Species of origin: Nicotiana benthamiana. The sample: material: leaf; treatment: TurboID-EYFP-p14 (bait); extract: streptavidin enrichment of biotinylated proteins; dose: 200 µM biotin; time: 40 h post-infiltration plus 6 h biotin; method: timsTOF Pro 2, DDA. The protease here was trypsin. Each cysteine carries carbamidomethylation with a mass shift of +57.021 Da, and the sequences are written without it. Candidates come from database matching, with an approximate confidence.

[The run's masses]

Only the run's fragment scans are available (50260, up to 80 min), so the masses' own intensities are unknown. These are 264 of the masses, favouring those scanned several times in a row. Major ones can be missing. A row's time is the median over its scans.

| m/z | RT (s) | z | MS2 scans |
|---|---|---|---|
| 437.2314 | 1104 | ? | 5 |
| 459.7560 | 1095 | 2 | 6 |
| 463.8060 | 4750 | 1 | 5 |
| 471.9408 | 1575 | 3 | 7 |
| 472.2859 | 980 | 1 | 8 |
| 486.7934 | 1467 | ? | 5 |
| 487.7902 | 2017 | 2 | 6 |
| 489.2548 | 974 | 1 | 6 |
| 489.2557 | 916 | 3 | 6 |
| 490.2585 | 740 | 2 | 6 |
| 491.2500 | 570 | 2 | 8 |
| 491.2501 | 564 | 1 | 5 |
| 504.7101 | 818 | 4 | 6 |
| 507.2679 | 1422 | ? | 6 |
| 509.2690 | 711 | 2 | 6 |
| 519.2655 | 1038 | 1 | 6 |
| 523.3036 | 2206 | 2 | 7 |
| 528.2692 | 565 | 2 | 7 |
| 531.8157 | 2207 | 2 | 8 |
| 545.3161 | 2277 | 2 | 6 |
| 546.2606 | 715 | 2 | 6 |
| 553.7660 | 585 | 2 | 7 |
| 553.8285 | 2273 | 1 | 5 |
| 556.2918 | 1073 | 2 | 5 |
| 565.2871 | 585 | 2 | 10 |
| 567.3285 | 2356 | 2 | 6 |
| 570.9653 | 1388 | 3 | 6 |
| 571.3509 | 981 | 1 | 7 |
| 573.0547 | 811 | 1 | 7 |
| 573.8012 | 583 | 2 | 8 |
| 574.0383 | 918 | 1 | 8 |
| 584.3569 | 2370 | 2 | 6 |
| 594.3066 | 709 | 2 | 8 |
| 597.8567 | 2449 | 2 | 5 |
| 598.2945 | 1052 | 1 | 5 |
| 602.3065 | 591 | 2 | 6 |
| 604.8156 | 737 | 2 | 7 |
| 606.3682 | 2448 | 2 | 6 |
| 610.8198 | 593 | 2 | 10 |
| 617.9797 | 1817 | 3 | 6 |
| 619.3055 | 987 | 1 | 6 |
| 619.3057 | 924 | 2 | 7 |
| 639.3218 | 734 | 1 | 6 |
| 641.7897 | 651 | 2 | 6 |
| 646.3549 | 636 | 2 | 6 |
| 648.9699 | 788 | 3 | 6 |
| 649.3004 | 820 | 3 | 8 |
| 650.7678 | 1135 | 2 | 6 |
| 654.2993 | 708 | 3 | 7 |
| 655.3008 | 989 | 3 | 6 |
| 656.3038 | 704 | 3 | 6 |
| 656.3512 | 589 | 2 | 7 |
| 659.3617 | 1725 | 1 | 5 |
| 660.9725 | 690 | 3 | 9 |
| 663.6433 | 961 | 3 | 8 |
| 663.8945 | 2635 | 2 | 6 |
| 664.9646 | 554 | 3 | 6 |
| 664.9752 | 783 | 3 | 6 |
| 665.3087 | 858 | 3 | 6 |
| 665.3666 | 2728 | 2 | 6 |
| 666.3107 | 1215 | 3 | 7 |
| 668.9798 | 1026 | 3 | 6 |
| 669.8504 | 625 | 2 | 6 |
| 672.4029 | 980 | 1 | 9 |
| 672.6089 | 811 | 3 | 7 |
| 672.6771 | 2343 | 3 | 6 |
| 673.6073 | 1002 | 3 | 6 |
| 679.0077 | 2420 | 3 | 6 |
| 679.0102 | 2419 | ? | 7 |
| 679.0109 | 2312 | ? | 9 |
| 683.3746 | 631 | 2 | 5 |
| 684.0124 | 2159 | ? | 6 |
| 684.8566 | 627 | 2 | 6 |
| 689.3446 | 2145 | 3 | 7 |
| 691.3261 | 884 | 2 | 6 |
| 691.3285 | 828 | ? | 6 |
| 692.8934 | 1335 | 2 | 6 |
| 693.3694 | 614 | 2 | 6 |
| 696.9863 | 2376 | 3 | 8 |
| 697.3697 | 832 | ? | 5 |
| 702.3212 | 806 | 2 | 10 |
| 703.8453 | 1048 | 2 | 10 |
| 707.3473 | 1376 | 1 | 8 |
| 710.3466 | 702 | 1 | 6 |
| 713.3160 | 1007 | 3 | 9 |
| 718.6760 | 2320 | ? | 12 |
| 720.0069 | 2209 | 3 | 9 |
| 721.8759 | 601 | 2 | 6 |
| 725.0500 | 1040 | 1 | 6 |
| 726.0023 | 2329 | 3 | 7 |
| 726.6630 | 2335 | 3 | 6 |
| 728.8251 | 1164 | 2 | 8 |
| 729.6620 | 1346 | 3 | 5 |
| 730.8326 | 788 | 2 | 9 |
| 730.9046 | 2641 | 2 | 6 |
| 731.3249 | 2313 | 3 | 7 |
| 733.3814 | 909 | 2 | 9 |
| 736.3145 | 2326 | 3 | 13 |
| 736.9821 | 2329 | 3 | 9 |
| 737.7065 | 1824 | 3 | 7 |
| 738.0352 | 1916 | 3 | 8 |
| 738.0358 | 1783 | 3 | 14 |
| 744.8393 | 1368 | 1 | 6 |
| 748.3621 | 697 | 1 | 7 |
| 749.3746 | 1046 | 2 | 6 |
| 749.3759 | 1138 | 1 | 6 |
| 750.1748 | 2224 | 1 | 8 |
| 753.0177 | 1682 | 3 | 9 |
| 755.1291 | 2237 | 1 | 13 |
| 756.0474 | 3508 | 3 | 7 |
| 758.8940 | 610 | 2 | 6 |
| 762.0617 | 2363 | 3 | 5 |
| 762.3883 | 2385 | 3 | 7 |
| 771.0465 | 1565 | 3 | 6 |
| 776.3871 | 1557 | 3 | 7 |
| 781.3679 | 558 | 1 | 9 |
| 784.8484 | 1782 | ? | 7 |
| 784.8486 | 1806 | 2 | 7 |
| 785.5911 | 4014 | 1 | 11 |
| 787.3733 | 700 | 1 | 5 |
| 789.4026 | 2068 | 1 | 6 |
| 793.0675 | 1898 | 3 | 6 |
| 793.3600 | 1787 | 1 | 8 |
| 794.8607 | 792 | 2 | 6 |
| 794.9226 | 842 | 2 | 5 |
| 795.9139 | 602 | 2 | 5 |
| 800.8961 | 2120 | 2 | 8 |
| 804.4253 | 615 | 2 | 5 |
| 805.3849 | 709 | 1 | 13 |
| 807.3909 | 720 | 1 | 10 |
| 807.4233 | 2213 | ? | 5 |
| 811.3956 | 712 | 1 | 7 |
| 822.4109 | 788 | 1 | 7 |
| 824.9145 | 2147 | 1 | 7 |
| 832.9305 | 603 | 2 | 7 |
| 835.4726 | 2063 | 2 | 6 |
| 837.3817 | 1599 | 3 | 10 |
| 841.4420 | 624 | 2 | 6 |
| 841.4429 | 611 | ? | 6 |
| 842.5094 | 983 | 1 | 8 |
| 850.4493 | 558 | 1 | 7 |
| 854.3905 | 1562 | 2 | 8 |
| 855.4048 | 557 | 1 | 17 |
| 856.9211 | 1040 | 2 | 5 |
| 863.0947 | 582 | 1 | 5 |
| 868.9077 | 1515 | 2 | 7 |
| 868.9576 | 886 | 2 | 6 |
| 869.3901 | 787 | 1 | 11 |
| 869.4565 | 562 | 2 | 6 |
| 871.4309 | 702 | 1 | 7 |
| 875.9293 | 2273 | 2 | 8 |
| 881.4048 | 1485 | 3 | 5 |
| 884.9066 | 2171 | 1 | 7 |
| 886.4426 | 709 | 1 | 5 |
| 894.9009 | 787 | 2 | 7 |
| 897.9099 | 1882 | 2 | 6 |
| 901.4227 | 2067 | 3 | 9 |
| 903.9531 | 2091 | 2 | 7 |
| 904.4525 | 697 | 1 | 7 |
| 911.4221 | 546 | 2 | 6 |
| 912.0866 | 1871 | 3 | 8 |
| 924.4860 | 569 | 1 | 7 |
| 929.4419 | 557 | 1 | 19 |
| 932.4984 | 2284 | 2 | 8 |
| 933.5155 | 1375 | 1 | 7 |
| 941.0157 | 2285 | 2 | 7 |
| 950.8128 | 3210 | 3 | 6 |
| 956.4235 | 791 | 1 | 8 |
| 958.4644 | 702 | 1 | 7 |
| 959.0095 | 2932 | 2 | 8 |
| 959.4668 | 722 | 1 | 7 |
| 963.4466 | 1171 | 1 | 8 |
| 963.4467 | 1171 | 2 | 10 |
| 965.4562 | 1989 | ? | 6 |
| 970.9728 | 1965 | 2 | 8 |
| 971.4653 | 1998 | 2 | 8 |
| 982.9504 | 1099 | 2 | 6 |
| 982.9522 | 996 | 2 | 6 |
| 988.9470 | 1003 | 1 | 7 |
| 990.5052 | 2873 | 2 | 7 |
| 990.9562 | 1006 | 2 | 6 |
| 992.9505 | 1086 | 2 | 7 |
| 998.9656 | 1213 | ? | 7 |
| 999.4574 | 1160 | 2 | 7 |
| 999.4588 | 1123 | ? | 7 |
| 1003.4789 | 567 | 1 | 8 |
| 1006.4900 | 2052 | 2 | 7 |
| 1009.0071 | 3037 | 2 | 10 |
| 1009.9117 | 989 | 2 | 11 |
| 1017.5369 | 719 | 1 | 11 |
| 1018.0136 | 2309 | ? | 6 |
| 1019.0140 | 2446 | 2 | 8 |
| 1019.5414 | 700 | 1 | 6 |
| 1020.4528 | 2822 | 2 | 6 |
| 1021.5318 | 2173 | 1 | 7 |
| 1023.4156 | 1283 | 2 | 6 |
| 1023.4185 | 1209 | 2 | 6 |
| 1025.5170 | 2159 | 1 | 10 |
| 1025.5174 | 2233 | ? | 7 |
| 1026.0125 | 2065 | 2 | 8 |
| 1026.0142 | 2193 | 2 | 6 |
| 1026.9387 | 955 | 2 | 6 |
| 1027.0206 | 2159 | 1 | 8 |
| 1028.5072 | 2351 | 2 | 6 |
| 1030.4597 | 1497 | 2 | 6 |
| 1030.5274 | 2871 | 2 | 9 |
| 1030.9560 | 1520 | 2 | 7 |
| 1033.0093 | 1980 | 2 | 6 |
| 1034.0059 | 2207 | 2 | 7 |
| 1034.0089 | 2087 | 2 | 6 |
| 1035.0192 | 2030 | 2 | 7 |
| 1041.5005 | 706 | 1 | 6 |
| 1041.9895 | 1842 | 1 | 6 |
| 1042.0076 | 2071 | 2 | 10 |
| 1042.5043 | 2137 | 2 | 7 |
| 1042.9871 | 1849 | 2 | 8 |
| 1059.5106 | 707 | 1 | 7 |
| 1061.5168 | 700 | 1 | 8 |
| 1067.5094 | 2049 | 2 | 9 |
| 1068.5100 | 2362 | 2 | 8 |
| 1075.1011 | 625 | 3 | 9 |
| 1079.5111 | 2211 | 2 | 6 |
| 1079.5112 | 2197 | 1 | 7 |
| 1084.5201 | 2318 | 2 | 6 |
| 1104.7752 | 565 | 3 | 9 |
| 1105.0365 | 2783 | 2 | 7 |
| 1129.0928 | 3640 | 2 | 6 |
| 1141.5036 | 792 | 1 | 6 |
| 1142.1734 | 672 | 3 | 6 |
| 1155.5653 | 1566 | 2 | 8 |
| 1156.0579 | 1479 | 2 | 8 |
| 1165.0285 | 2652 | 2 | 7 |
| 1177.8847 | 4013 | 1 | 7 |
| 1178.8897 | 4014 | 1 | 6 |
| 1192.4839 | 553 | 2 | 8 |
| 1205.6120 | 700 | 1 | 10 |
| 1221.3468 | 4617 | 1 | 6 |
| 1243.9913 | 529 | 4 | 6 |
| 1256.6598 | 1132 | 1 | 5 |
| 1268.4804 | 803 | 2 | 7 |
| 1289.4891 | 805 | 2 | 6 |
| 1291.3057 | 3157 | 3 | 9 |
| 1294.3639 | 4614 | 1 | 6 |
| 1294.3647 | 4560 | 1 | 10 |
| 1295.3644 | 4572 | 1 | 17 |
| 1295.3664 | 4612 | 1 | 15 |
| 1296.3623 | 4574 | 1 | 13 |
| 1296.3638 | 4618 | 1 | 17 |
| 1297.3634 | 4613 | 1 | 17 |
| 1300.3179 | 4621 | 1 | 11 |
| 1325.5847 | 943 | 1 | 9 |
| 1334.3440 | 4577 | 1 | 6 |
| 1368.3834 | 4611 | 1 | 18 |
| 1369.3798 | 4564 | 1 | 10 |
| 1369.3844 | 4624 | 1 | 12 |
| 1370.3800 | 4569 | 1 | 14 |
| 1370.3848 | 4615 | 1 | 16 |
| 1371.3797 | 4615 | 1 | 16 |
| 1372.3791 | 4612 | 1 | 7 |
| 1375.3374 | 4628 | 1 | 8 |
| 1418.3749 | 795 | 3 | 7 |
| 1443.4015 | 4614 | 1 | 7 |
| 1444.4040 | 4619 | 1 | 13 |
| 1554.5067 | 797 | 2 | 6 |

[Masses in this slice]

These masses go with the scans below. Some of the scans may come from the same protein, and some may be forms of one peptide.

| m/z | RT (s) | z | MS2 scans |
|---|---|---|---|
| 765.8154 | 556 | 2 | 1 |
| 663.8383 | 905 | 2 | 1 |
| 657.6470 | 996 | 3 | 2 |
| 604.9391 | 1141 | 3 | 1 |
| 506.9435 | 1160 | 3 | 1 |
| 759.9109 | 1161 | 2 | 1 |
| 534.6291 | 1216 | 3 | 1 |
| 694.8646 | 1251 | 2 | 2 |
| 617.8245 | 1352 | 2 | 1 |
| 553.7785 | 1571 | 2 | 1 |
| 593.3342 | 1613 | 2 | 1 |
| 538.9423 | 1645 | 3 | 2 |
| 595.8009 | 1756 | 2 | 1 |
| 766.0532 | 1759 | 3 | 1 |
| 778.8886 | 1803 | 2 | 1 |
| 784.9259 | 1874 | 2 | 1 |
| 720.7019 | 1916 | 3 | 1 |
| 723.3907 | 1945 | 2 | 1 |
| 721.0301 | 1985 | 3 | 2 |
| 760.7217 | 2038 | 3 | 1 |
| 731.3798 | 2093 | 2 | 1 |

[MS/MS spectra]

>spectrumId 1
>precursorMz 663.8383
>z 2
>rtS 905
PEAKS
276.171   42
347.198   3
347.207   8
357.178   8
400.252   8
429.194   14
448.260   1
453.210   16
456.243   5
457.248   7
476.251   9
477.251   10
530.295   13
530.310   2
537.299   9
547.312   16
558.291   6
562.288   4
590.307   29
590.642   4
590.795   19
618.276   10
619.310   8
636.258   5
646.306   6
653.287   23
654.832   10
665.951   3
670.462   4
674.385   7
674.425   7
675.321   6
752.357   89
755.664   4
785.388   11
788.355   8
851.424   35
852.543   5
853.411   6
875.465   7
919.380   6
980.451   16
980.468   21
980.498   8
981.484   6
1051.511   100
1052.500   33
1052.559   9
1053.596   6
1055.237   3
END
Ions assigned: {"276.17": "b2", "347.21": "b3", "453.21": "y3", "476.25": "b4", "558.29": "b5-NH3", "590.31": "y10^2", "636.26": "y5-NH3", "653.29": "y5", "654.83": "p-H2O^2", "674.39": "b6", "752.36": "y6", "851.42": "y7", "980.47": "y8", "1051.51": "y9"}
Likeliest peptide: FKAEVVEAYDR
Probability: 99%
Source protein: methylcrotonoyl-CoA carboxylase (LOC107776091, A0A1S3YH85, Nicotiana tabacum)

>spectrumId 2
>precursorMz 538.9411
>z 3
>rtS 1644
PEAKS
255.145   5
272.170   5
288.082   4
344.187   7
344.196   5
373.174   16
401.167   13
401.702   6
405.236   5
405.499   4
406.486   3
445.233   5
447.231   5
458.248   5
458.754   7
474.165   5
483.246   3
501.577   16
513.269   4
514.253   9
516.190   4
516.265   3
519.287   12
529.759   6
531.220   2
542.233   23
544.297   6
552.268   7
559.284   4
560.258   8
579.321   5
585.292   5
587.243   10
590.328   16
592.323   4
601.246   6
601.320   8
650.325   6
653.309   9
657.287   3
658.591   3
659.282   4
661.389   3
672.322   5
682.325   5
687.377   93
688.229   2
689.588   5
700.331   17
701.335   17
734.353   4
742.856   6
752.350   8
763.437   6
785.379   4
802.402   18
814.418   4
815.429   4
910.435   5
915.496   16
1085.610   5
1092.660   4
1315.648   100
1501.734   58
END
Ions assigned: {"288.08": "internal-DDG", "344.20": "y6^2", "401.17": "internal-DDGI", "401.70": "y7^2", "458.25": "y8^2", "474.17": "internal-WDDG", "519.29": "y4", "587.24": "b5", "590.33": "y5", "682.33": "b6-H2O", "687.38": "y6", "700.33": "b6", "742.86": "y13-NH3^2", "785.38": "y7-NH3", "802.40": "y7", "910.44": "b8-H2O", "915.50": "y8", "1085.61": "y10", "1315.65": "y12", "1501.73": "y13"}
Likeliest peptide: LWDDGIIDPADTRK
Probability: 99%
Source protein: methylcrotonoyl-CoA carboxylase (LOC107776091, A0A1S3YH85, Nicotiana tabacum)

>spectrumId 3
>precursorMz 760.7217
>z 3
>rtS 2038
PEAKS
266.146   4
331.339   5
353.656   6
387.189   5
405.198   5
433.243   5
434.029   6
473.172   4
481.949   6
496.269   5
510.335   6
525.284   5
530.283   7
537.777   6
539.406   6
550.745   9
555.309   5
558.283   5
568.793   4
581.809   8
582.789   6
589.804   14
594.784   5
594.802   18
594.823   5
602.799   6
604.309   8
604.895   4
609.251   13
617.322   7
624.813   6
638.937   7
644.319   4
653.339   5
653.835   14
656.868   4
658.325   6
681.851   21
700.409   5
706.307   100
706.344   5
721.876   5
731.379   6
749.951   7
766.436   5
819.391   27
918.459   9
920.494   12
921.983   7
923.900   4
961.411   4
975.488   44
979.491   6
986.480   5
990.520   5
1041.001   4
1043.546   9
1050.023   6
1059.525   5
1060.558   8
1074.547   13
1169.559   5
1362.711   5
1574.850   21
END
Ions assigned: {"353.66": "y6^2", "387.19": "internal-VASE", "433.24": "internal-VYVA", "473.17": "internal-PMDE", "530.28": "b10-H2O^2", "537.78": "y10^2", "558.28": "b5", "594.80": "b11-H2O^2", "609.25": "y5", "653.34": "b12^2", "681.85": "b13^2", "706.31": "y6", "721.88": "y14-H2O^2", "731.38": "b14^2", "819.39": "y7", "918.46": "y8", "975.49": "y9", "990.52": "b9", "1074.55": "y10", "1362.71": "b13", "1574.85": "b15"}
Likeliest peptide: TKDNVVYVASEVGVLPMDESK
Probability: 90%
Source protein: Ferredoxin-dependent glutamate synthase, chloroplastic (LOC107781744, A0AC58SPQ6, Nicotiana tabacum)

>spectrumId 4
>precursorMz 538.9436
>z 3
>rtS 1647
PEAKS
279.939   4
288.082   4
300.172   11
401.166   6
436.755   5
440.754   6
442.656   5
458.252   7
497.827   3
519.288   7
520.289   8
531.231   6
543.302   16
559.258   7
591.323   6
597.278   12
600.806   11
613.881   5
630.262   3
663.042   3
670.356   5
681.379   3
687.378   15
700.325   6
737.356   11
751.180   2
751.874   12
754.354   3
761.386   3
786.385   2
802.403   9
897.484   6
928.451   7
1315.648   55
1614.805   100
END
The same precursor as scan 2 and at about the same time. Recurring here: scan 2's b6, y4, y6, y7, y8^2 and y12.
Ions assigned: {"288.08": "internal-DDG", "300.17": "b2", "401.17": "internal-DDGI", "458.25": "y8^2", "519.29": "y4", "543.30": "y10^2", "600.81": "y11^2", "670.36": "y6-NH3", "687.38": "y6", "700.33": "b6", "802.40": "y7", "897.48": "y8-H2O", "928.45": "b8", "1315.65": "y12", "1614.81": "p"}
Likeliest peptide: LWDDGIIDPADTRK
Probability: 99%
Source protein: methylcrotonoyl-CoA carboxylase (LOC107776091, A0A1S3YH85, Nicotiana tabacum)

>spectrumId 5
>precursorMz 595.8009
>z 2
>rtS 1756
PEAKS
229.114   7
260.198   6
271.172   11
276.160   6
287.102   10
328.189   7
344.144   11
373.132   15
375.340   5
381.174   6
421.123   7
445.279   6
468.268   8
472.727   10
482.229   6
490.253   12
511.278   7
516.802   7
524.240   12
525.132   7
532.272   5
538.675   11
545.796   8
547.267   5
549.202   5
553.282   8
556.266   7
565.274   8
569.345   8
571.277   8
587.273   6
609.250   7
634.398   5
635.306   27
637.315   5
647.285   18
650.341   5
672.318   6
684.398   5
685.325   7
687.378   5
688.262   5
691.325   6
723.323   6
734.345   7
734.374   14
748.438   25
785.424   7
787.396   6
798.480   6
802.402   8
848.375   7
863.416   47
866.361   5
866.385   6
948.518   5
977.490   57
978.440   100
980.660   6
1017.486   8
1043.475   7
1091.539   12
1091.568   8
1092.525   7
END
Ions assigned: {"260.20": "y2", "328.19": "b3", "344.14": "internal-DEV", "635.31": "y5", "734.37": "y6", "863.42": "y7", "978.44": "y8", "1091.54": "y9"}
Likeliest peptide: VLDEVDEMLK
Probability: 99%
Source protein: RNA helicase (LOC104218735, A0A1U7VHP2, Nicotiana sylvestris)

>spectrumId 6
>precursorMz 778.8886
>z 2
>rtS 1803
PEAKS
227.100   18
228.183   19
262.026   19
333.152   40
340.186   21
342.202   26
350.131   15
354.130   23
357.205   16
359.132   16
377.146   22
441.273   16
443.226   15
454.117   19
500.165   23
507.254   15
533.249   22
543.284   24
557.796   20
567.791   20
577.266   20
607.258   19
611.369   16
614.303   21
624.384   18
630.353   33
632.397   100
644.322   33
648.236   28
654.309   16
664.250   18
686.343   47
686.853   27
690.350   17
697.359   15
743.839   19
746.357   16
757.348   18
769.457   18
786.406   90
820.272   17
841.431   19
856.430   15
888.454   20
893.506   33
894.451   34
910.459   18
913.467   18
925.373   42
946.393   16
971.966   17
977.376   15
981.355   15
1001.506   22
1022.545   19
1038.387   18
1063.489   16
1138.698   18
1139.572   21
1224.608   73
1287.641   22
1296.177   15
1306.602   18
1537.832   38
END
Ions assigned: {"333.15": "b3", "350.13": "internal-FSD", "632.40": "y6", "664.25": "b6", "686.34": "y12^2", "893.51": "y8", "925.37": "b8", "1022.55": "y9", "1224.61": "y11", "1306.60": "b12-NH3"}
Likeliest peptide: ANFSDENFSVIVSK
Probability: 90%
Source protein: E3 ubiquitin-protein ligase listerin (LOC104233754, A0A1U7XEW7, Nicotiana sylvestris)

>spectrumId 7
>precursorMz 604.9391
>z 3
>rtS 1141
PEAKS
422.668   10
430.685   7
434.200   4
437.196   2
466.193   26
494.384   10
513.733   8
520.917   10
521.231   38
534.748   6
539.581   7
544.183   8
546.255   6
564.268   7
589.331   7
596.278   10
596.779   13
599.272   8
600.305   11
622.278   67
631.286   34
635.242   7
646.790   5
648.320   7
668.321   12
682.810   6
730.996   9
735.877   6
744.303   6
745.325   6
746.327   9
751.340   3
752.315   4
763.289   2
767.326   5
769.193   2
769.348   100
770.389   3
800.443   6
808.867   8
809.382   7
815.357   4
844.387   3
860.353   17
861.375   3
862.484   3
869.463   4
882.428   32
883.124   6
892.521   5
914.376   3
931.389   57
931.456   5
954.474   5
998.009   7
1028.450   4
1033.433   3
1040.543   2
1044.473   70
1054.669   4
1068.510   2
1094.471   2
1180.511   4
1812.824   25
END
Ions assigned: {"430.69": "b8^2", "434.20": "y4", "466.19": "b9^2", "513.73": "b10-H2O^2", "521.23": "y5", "534.75": "y10^2", "596.28": "b11^2", "596.78": "b11^2 M+1", "599.27": "p-NH3^3", "622.28": "y6", "631.29": "b6", "646.79": "b12^2", "745.33": "b7", "751.34": "y7-H2O", "752.32": "y7-NH3", "767.33": "b15-H2O^2", "769.35": "y7", "860.35": "b8", "882.43": "y8", "914.38": "b9-NH3", "931.39": "b9", "1044.47": "b10", "1068.51": "y10", "1812.82": "p"}
Likeliest peptide: GHSSYVNDAIFTSDGSR
Probability: 99%
Source protein: Suppressor of mec-8 and unc-52 protein homolog 1-like (LOC107766919, A0A1S3XNA0, Nicotiana tabacum)

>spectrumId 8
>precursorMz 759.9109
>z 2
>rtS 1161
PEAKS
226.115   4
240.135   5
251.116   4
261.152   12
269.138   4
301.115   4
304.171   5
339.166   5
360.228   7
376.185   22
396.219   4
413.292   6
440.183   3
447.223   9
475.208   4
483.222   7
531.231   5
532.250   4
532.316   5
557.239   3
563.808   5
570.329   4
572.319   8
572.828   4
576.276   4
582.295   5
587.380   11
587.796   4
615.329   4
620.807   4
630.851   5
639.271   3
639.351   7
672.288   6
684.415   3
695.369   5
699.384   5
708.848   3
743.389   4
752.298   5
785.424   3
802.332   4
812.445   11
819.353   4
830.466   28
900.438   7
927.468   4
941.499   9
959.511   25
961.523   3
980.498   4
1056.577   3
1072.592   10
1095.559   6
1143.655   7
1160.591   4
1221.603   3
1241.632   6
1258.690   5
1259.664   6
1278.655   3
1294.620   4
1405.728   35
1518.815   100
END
Ions assigned: {"261.15": "y2", "360.23": "y3", "376.19": "b3", "447.22": "b4", "563.81": "y10-NH3^2", "572.32": "y10^2", "587.38": "y5", "830.47": "y7", "941.50": "y8-H2O", "959.51": "y8", "1072.59": "y9", "1143.66": "y10", "1241.63": "b11-NH3", "1405.73": "y12", "1518.82": "p"}
Likeliest peptide: IFDAIENEKVVNK
Probability: 99%
Source protein: Ferredoxin-dependent glutamate synthase, chloroplastic (LOC107781744, A0AC58SPQ6, Nicotiana tabacum)

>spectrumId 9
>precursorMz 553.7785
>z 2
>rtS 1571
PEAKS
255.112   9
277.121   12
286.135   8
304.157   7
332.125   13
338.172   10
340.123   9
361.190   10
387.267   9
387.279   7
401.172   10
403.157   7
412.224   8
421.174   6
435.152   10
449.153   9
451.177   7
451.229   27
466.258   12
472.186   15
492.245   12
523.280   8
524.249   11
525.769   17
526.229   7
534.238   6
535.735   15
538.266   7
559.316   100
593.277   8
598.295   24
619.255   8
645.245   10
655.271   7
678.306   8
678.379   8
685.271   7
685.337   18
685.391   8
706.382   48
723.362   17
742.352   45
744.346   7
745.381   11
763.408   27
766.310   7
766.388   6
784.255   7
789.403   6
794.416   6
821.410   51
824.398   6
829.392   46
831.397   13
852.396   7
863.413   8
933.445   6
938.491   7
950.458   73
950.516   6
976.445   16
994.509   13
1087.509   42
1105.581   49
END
Ions assigned: {"286.14": "b3", "387.27": "y3", "401.17": "b4", "559.32": "y5", "706.38": "y6", "821.41": "y7", "933.45": "y8-NH3", "950.46": "y8"}
Likeliest peptide: GVEDFGDVIR
Probability: 98%
Source protein: Uncharacterized protein LOC104249147 (LOC104249147, A0A1U7YYM5, Nicotiana sylvestris)

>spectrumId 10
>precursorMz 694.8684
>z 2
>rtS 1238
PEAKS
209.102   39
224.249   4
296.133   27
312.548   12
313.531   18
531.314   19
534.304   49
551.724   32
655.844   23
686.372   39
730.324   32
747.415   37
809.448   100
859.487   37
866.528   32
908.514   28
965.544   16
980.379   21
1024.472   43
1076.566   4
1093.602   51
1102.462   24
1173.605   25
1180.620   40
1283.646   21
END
Ions assigned: {"209.10": "b2", "296.13": "b3", "809.45": "y7", "908.51": "y8", "965.54": "y9", "1076.57": "y10-NH3", "1093.60": "y10", "1180.62": "y11"}
Likeliest peptide: AHSQGVTSIVFSR
Probability: 65%
Competing matches: AHSQGVTSLVFSR, 25%
Source protein: Suppressor of mec-8 and unc-52 protein homolog 1-like (LOC107766919, A0A1S3XNA0, Nicotiana tabacum)

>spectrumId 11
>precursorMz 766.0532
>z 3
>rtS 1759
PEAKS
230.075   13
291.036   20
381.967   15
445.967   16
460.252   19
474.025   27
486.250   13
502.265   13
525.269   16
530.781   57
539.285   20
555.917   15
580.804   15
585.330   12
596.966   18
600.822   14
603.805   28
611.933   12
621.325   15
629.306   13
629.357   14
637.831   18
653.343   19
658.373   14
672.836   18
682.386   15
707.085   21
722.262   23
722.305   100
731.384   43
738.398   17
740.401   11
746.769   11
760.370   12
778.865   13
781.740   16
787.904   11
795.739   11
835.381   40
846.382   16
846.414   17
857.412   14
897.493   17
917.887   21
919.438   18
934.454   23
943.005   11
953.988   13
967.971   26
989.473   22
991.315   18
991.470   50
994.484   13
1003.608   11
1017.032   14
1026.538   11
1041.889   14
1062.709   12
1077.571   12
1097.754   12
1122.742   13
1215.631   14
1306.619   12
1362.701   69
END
Relative to scan 3, this peptide measures about 15.99 Da heavier. Recurring here: that scan's b12^2, b13 and b14^2. Shifted by that mass: that scan's y6 to 722.31, y7 to 835.38, y8 to 934.45, y9 to 991.47.
Ions assigned: {"460.25": "b8^2", "539.29": "b10^2", "603.81": "b11^2", "653.34": "b12^2", "672.84": "b13-H2O^2", "722.31": "y6", "731.38": "b14^2", "760.37": "p-NH3^3", "835.38": "y7", "934.45": "y8", "967.97": "y18-NH3^2", "991.47": "y9", "1077.57": "b10", "1306.62": "y12", "1362.70": "b13"}
Likeliest peptide: TKDNVVYVASEVGVLPM(ox)DESK
Probability: 90%
Source protein: Ferredoxin-dependent glutamate synthase, chloroplastic (LOC107781744, A0AC58SPQ6, Nicotiana tabacum)

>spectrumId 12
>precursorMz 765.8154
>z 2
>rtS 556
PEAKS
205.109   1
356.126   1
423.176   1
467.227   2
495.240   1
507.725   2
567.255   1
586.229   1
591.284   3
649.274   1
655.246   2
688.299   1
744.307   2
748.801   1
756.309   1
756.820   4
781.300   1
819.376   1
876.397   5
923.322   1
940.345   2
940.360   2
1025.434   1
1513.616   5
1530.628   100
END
Ions assigned: {"591.28": "y5", "655.25": "b6", "688.30": "y6-NH3", "756.82": "p-H2O^2", "819.38": "y7", "876.40": "y8", "923.32": "b9-NH3", "940.36": "b9", "1530.63": "p"}
Likeliest peptide: (pyro)-QGGEYHGNNPEMSK
Probability: 60%
Source protein: Ferredoxin-dependent glutamate synthase, chloroplastic (LOC107781744, A0AC58SPQ6, Nicotiana tabacum), if the peptide is right

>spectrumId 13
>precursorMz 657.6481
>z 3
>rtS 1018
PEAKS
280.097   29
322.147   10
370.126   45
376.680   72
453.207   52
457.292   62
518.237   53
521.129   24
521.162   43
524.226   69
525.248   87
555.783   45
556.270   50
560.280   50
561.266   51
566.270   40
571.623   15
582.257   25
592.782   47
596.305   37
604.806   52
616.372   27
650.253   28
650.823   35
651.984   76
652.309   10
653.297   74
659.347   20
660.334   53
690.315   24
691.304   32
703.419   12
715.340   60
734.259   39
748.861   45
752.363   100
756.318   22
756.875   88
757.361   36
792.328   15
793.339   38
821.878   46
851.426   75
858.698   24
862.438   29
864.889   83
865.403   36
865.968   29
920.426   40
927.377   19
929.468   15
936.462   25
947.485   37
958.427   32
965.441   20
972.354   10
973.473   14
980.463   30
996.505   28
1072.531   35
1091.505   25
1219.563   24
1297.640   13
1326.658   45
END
Against scan 1, the neutral mass is about 644.26 Da heavier. The peaks in common include scan 1's y3, y5, y6, y7 and y8. Moved by the same mass: scan 1's b2 to 920.43 (b7 here).
Ions assigned: {"370.13": "b3-H2O", "376.68": "y6^2", "453.21": "y3", "650.82": "b11-H2O^2", "651.98": "p-NH3^3", "653.30": "y5", "715.34": "b12-H2O^2", "752.36": "y6", "792.33": "b6", "851.43": "y7", "920.43": "b7", "973.47": "b8-H2O", "980.46": "y8", "1219.56": "b10", "1326.66": "y11"}
Likeliest peptide: EEEEKFKAEVVEAYDR
Probability: 98%
Source protein: methylcrotonoyl-CoA carboxylase (LOC107776091, A0A1S3YH85, Nicotiana tabacum)

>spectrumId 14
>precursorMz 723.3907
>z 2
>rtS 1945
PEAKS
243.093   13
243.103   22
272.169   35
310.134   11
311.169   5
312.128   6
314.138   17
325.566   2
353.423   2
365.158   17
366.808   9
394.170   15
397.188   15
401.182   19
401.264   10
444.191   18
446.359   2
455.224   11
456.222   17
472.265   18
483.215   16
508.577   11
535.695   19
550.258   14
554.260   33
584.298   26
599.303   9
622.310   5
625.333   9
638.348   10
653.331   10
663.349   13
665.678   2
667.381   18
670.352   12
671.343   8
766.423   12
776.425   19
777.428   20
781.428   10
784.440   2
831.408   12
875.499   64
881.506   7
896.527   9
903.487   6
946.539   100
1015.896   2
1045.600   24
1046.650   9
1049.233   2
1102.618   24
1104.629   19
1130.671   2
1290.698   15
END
Ions assigned: {"272.17": "y2", "401.18": "b5", "483.22": "b6-NH3", "550.26": "y4", "554.26": "b7-NH3", "653.33": "b8-NH3", "663.35": "y5", "670.35": "b8", "766.42": "b9-NH3", "776.43": "y6", "875.50": "y7", "896.53": "b10", "946.54": "y8", "1045.60": "y9", "1102.62": "y10"}
Likeliest peptide: AGNTGVAVLLYDPR
Probability: 99%
Source protein: RNA helicase (LOC104218735, A0A1U7VHP2, Nicotiana sylvestris)

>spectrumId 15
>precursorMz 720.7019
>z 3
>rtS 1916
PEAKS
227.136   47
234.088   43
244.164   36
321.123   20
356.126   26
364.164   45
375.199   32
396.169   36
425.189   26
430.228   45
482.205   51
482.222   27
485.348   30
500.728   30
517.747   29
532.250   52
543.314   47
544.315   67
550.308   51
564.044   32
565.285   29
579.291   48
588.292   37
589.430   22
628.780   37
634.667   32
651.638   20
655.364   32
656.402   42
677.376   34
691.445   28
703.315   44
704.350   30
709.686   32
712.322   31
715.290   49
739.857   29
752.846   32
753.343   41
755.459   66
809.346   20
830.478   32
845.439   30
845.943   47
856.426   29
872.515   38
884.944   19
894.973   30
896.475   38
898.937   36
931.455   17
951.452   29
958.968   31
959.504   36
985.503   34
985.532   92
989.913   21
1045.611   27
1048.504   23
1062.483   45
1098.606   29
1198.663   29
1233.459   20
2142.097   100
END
Ions assigned: {"227.14": "y2-NH3", "244.16": "y2", "396.17": "b7-H2O^2", "430.23": "y4", "482.22": "b9^2", "543.31": "y5", "579.29": "b11-H2O^2", "588.29": "b11^2", "656.40": "y6", "703.32": "b13^2", "752.85": "b14^2", "753.34": "b14^2 M+1", "755.46": "y7", "809.35": "b7", "845.44": "y16^2", "845.94": "y16^2 M+1", "894.97": "y17^2", "958.97": "b18^2", "959.50": "y18^2", "985.53": "y9", "1062.48": "b10", "1098.61": "y10"}
Likeliest peptide: NQEVHSNGPVLDDVLLADPK
Probability: 99%
Source protein: Ferredoxin-dependent glutamate synthase, chloroplastic (LOC107781744, A0AC58SPQ6, Nicotiana tabacum)

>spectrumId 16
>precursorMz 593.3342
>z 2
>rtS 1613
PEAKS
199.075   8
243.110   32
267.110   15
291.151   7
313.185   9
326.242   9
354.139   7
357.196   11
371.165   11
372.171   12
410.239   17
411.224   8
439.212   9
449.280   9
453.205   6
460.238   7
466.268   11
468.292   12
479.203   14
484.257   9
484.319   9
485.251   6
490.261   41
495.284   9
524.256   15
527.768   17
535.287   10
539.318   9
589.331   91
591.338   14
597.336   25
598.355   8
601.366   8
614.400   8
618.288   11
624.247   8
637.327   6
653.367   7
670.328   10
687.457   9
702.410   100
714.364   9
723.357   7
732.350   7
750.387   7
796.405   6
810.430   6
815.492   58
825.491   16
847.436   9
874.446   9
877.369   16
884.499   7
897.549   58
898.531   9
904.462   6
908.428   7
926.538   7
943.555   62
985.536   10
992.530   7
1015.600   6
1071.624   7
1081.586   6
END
Ions assigned: {"243.11": "b3", "313.19": "internal-AQL", "326.24": "internal-LLV", "354.14": "b4-NH3", "371.17": "b4", "484.26": "b5", "490.26": "y4", "589.33": "y5", "597.34": "b6", "702.41": "y6", "815.49": "y7", "926.54": "y8-NH3", "943.56": "y8", "1071.62": "y10"}
Likeliest peptide: NGAQLLVLSDR
Probability: 99%
Source protein: Ferredoxin-dependent glutamate synthase, chloroplastic (LOC107781744, A0AC58SPQ6, Nicotiana tabacum)

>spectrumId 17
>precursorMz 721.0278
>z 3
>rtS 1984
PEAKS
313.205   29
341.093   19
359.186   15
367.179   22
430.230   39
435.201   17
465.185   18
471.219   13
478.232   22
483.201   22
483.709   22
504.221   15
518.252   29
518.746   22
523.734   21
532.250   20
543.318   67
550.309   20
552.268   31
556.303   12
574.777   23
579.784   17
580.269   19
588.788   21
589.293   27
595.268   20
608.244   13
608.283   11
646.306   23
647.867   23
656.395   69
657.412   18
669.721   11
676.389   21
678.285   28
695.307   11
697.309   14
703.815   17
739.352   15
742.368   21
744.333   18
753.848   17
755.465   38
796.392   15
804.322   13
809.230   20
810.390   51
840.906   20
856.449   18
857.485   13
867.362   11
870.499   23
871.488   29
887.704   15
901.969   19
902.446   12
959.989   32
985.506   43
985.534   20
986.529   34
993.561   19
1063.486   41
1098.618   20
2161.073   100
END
Relative to scan 15, the neutral mass is about 0.98 Da heavier. Recurring here: that scan's y4, y5, y6, y7, y9 and y10. Moved by the same mass, divided by the ion's charge: that scan's b11^2 to 588.79, b13^2 to 703.82, y18^2 to 959.99.
Ions assigned: {"359.19": "y3", "430.23": "y4", "471.22": "b4", "523.73": "b10-NH3^2", "532.25": "b10^2", "543.32": "y5", "579.78": "b11-H2O^2", "580.27": "b11-NH3^2", "588.79": "b11^2", "589.29": "b11^2 M+1", "608.28": "b5", "646.31": "b12^2", "647.87": "y12^2", "656.40": "y6", "676.39": "y13^2", "678.29": "b6-NH3", "695.31": "b6", "703.82": "b13^2", "744.33": "b14-H2O^2", "755.47": "y7", "867.36": "b8", "870.50": "y8", "959.99": "y18^2", "985.53": "y9", "1063.49": "b10", "1098.62": "y10", "2161.07": "p"}
Likeliest peptide: NQEVHSN(deam)GPVLDDVLLADPK
Probability: 98%
Source protein: Ferredoxin-dependent glutamate synthase, chloroplastic (LOC107781744, A0AC58SPQ6, Nicotiana tabacum)

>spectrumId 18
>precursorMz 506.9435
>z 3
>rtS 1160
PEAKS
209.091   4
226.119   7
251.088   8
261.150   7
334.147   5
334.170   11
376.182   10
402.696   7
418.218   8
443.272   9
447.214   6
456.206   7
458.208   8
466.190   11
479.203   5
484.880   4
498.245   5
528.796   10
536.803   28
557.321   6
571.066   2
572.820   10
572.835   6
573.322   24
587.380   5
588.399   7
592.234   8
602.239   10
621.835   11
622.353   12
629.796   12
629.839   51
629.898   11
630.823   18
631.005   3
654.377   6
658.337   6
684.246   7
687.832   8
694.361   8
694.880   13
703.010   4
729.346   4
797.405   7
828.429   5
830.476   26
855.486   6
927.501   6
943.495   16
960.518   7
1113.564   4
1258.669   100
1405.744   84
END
The same neutral mass as scan 8, at another charge and at about the same time. Shared peaks include scan 8's b3, y5, y7 and y12.
Ions assigned: {"376.18": "b3", "536.80": "y9^2", "587.38": "y5", "629.84": "b11^2", "694.36": "y12-H2O^2", "830.48": "y7", "1258.67": "b11", "1405.74": "y12"}
Likeliest peptide: IFDAIENEKVVNK
Probability: 99%
Source protein: Ferredoxin-dependent glutamate synthase, chloroplastic (LOC107781744, A0AC58SPQ6, Nicotiana tabacum)

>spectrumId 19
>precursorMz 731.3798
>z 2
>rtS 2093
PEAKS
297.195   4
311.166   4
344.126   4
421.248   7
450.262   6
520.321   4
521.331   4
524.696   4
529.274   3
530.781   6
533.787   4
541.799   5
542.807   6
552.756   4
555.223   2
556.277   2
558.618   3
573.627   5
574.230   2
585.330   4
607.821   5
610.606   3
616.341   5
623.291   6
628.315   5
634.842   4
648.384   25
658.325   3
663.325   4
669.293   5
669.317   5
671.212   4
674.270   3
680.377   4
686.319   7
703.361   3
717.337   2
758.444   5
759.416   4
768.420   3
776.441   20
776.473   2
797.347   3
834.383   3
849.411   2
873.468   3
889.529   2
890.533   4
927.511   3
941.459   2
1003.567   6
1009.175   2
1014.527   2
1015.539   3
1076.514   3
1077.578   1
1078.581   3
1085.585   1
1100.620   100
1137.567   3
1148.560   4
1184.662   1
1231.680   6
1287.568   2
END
Ions assigned: {"344.13": "b3-H2O", "421.25": "y3", "520.32": "y4", "555.22": "b5-H2O", "607.82": "y10-NH3^2", "616.34": "y10^2", "648.38": "y5", "658.33": "a6", "669.29": "b6-NH3", "680.38": "internal-PNIQQV", "686.32": "b6", "759.42": "y6-NH3", "776.44": "y6", "797.35": "b7-NH3", "889.53": "y7", "1003.57": "y8", "1100.62": "y9", "1231.68": "y10"}
Likeliest peptide: ETMPNIQQVFVR
Probability: 99%
Source protein: Ferredoxin-dependent glutamate synthase, chloroplastic (LOC107781744, A0AC58SPQ6, Nicotiana tabacum)

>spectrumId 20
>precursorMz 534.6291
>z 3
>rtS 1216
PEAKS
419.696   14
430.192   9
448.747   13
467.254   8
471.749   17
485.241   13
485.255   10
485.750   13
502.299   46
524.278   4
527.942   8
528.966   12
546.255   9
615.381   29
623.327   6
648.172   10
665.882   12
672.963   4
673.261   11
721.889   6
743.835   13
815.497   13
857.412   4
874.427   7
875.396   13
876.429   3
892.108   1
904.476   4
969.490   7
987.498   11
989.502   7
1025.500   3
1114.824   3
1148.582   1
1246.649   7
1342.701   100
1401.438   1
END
Ions assigned: {"485.26": "b9-H2O^2", "502.30": "y4", "615.38": "y5", "969.49": "b9-H2O", "987.50": "b9", "1342.70": "b12"}
Likeliest peptide: ASLLDKETELQNIK
Probability: 50%
Source protein: Interactor of constitutive active ROPs 2, chloroplastic-like isoform X1 (LOC104239949, A0A1U7XLU2, Nicotiana sylvestris), if the peptide is right

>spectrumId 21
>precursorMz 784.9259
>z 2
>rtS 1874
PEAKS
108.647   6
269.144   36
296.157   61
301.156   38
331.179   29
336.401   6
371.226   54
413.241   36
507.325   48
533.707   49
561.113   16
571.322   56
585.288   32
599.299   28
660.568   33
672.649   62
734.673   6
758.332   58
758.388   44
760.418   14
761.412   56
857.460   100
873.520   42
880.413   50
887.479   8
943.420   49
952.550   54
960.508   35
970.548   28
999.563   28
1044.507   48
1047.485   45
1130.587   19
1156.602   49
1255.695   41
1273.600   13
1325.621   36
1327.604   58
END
Ions assigned: {"296.16": "b3-H2O", "413.24": "b4", "599.30": "b6", "758.39": "y7", "857.46": "y8", "952.55": "y9-H2O", "970.55": "y9", "1156.60": "y11", "1255.70": "y12"}
Likeliest peptide: EAIVDAIVENPTVAK
Probability: 75%
Source protein: Uncharacterized protein LOC104222695 isoform X1 (LOC104222695, A0A1U7WDK0, Nicotiana sylvestris), if the peptide is right

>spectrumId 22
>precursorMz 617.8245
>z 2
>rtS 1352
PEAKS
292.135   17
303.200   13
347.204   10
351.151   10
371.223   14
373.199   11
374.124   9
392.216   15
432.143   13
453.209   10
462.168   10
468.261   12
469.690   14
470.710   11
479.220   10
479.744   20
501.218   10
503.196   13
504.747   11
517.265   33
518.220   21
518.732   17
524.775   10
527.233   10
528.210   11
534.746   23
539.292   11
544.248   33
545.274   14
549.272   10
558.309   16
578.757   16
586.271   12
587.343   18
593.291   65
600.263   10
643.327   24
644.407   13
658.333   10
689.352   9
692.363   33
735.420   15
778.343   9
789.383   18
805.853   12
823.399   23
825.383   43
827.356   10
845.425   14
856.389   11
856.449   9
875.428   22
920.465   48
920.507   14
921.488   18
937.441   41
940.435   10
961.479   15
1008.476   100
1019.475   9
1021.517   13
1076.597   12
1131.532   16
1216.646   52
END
Ions assigned: {"303.20": "y3", "587.34": "y6", "875.43": "b9"}
Likeliest peptide: ASGVEGFVQGVGK
Probability: 30%
Source protein: Uncharacterized protein LOC104249147 (LOC104249147, A0A1U7YYM5, Nicotiana sylvestris), if the peptide is right
Probable second peptide in the scan: NIANMVPAYDK (2+, m/z 618.31): y5 593.29, b6 643.33, y6 692.36, y7 823.40, y8 937.44, y9 1008.48

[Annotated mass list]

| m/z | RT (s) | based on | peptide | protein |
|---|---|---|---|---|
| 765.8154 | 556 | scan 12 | (pyro)-QGGEYHGNNPEMSK (uncertain) | Ferredoxin-dependent glutamate synthase, chloroplastic (A0AC58SPQ6), if the peptide is right |
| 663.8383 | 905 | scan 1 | FKAEVVEAYDR | methylcrotonoyl-CoA carboxylase (A0A1S3YH85) |
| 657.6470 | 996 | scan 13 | EEEEKFKAEVVEAYDR | methylcrotonoyl-CoA carboxylase (A0A1S3YH85) |
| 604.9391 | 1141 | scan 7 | GHSSYVNDAIFTSDGSR | Suppressor of mec-8 and unc-52 protein homolog 1-like (A0A1S3XNA0) |
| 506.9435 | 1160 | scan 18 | IFDAIENEKVVNK | Ferredoxin-dependent glutamate synthase, chloroplastic (A0AC58SPQ6) |
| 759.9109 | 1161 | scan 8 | IFDAIENEKVVNK | Ferredoxin-dependent glutamate synthase, chloroplastic (A0AC58SPQ6) |
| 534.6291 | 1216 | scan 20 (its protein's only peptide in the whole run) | ASLLDKETELQNIK (uncertain) | Interactor of constitutive active ROPs 2, chloroplastic-like isoform X1 (A0A1U7XLU2), if the peptide is right (rests on one peptide) |
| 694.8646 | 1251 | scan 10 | AHSQGVTSIVFSR (I or L uncertain) | Suppressor of mec-8 and unc-52 protein homolog 1-like (A0A1S3XNA0) |
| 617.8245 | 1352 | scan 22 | ASGVEGFVQGVGK (only a guess) | Uncharacterized protein LOC104249147 (A0A1U7YYM5), if the peptide is right |
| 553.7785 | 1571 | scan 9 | GVEDFGDVIR | Uncharacterized protein LOC104249147 (A0A1U7YYM5) |
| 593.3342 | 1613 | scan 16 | NGAQLLVLSDR | Ferredoxin-dependent glutamate synthase, chloroplastic (A0AC58SPQ6) |
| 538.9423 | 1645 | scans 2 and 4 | LWDDGIIDPADTRK | methylcrotonoyl-CoA carboxylase (A0A1S3YH85) |
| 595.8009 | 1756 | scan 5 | VLDEVDEMLK | RNA helicase (A0A1U7VHP2) |
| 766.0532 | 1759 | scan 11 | TKDNVVYVASEVGVLPM(ox)DESK | Ferredoxin-dependent glutamate synthase, chloroplastic (A0AC58SPQ6) |
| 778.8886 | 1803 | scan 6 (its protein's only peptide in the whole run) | ANFSDENFSVIVSK | E3 ubiquitin-protein ligase listerin (A0A1U7XEW7) (rests on one peptide) |
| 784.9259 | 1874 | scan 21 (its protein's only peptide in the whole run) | EAIVDAIVENPTVAK (uncertain) | Uncharacterized protein LOC104222695 isoform X1 (A0A1U7WDK0), if the peptide is right (rests on one peptide) |
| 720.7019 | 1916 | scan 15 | NQEVHSNGPVLDDVLLADPK | Ferredoxin-dependent glutamate synthase, chloroplastic (A0AC58SPQ6) |
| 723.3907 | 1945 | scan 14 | AGNTGVAVLLYDPR | RNA helicase (A0A1U7VHP2) |
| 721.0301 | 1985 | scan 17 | NQEVHSN(deam)GPVLDDVLLADPK | Ferredoxin-dependent glutamate synthase, chloroplastic (A0AC58SPQ6) |
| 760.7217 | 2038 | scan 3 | TKDNVVYVASEVGVLPMDESK | Ferredoxin-dependent glutamate synthase, chloroplastic (A0AC58SPQ6) |
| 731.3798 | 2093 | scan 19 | ETMPNIQQVFVR | Ferredoxin-dependent glutamate synthase, chloroplastic (A0AC58SPQ6) |

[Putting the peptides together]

- Scans 1, 2, 4 and 13: 3 peptides of methylcrotonoyl-CoA carboxylase (LOC107776091, A0A1S3YH85, Nicotiana tabacum). These scans cover residues 506-521 and 532-545 of its 569 residues.
- Scans 3, 8, 11, 15, 16, 17, 18 and 19: 5 peptides of Ferredoxin-dependent glutamate synthase, chloroplastic (LOC107781744, A0AC58SPQ6, Nicotiana tabacum). These scans cover residues 226-237, 465-485, 703-713 and 1335-1367 of its 1625 residues. Scan 12 may belong here too.
- Scans 5 and 14: 2 peptides of RNA helicase (LOC104218735, A0A1U7VHP2, Nicotiana sylvestris). These scans cover residues 277-286 and 464-477 of its 692 residues.
- Scans 7 and 10: 2 peptides of Suppressor of mec-8 and unc-52 protein homolog 1-like (LOC107766919, A0A1S3XNA0, Nicotiana tabacum). These scans cover residues 306-318 and 348-364 of its 514 residues.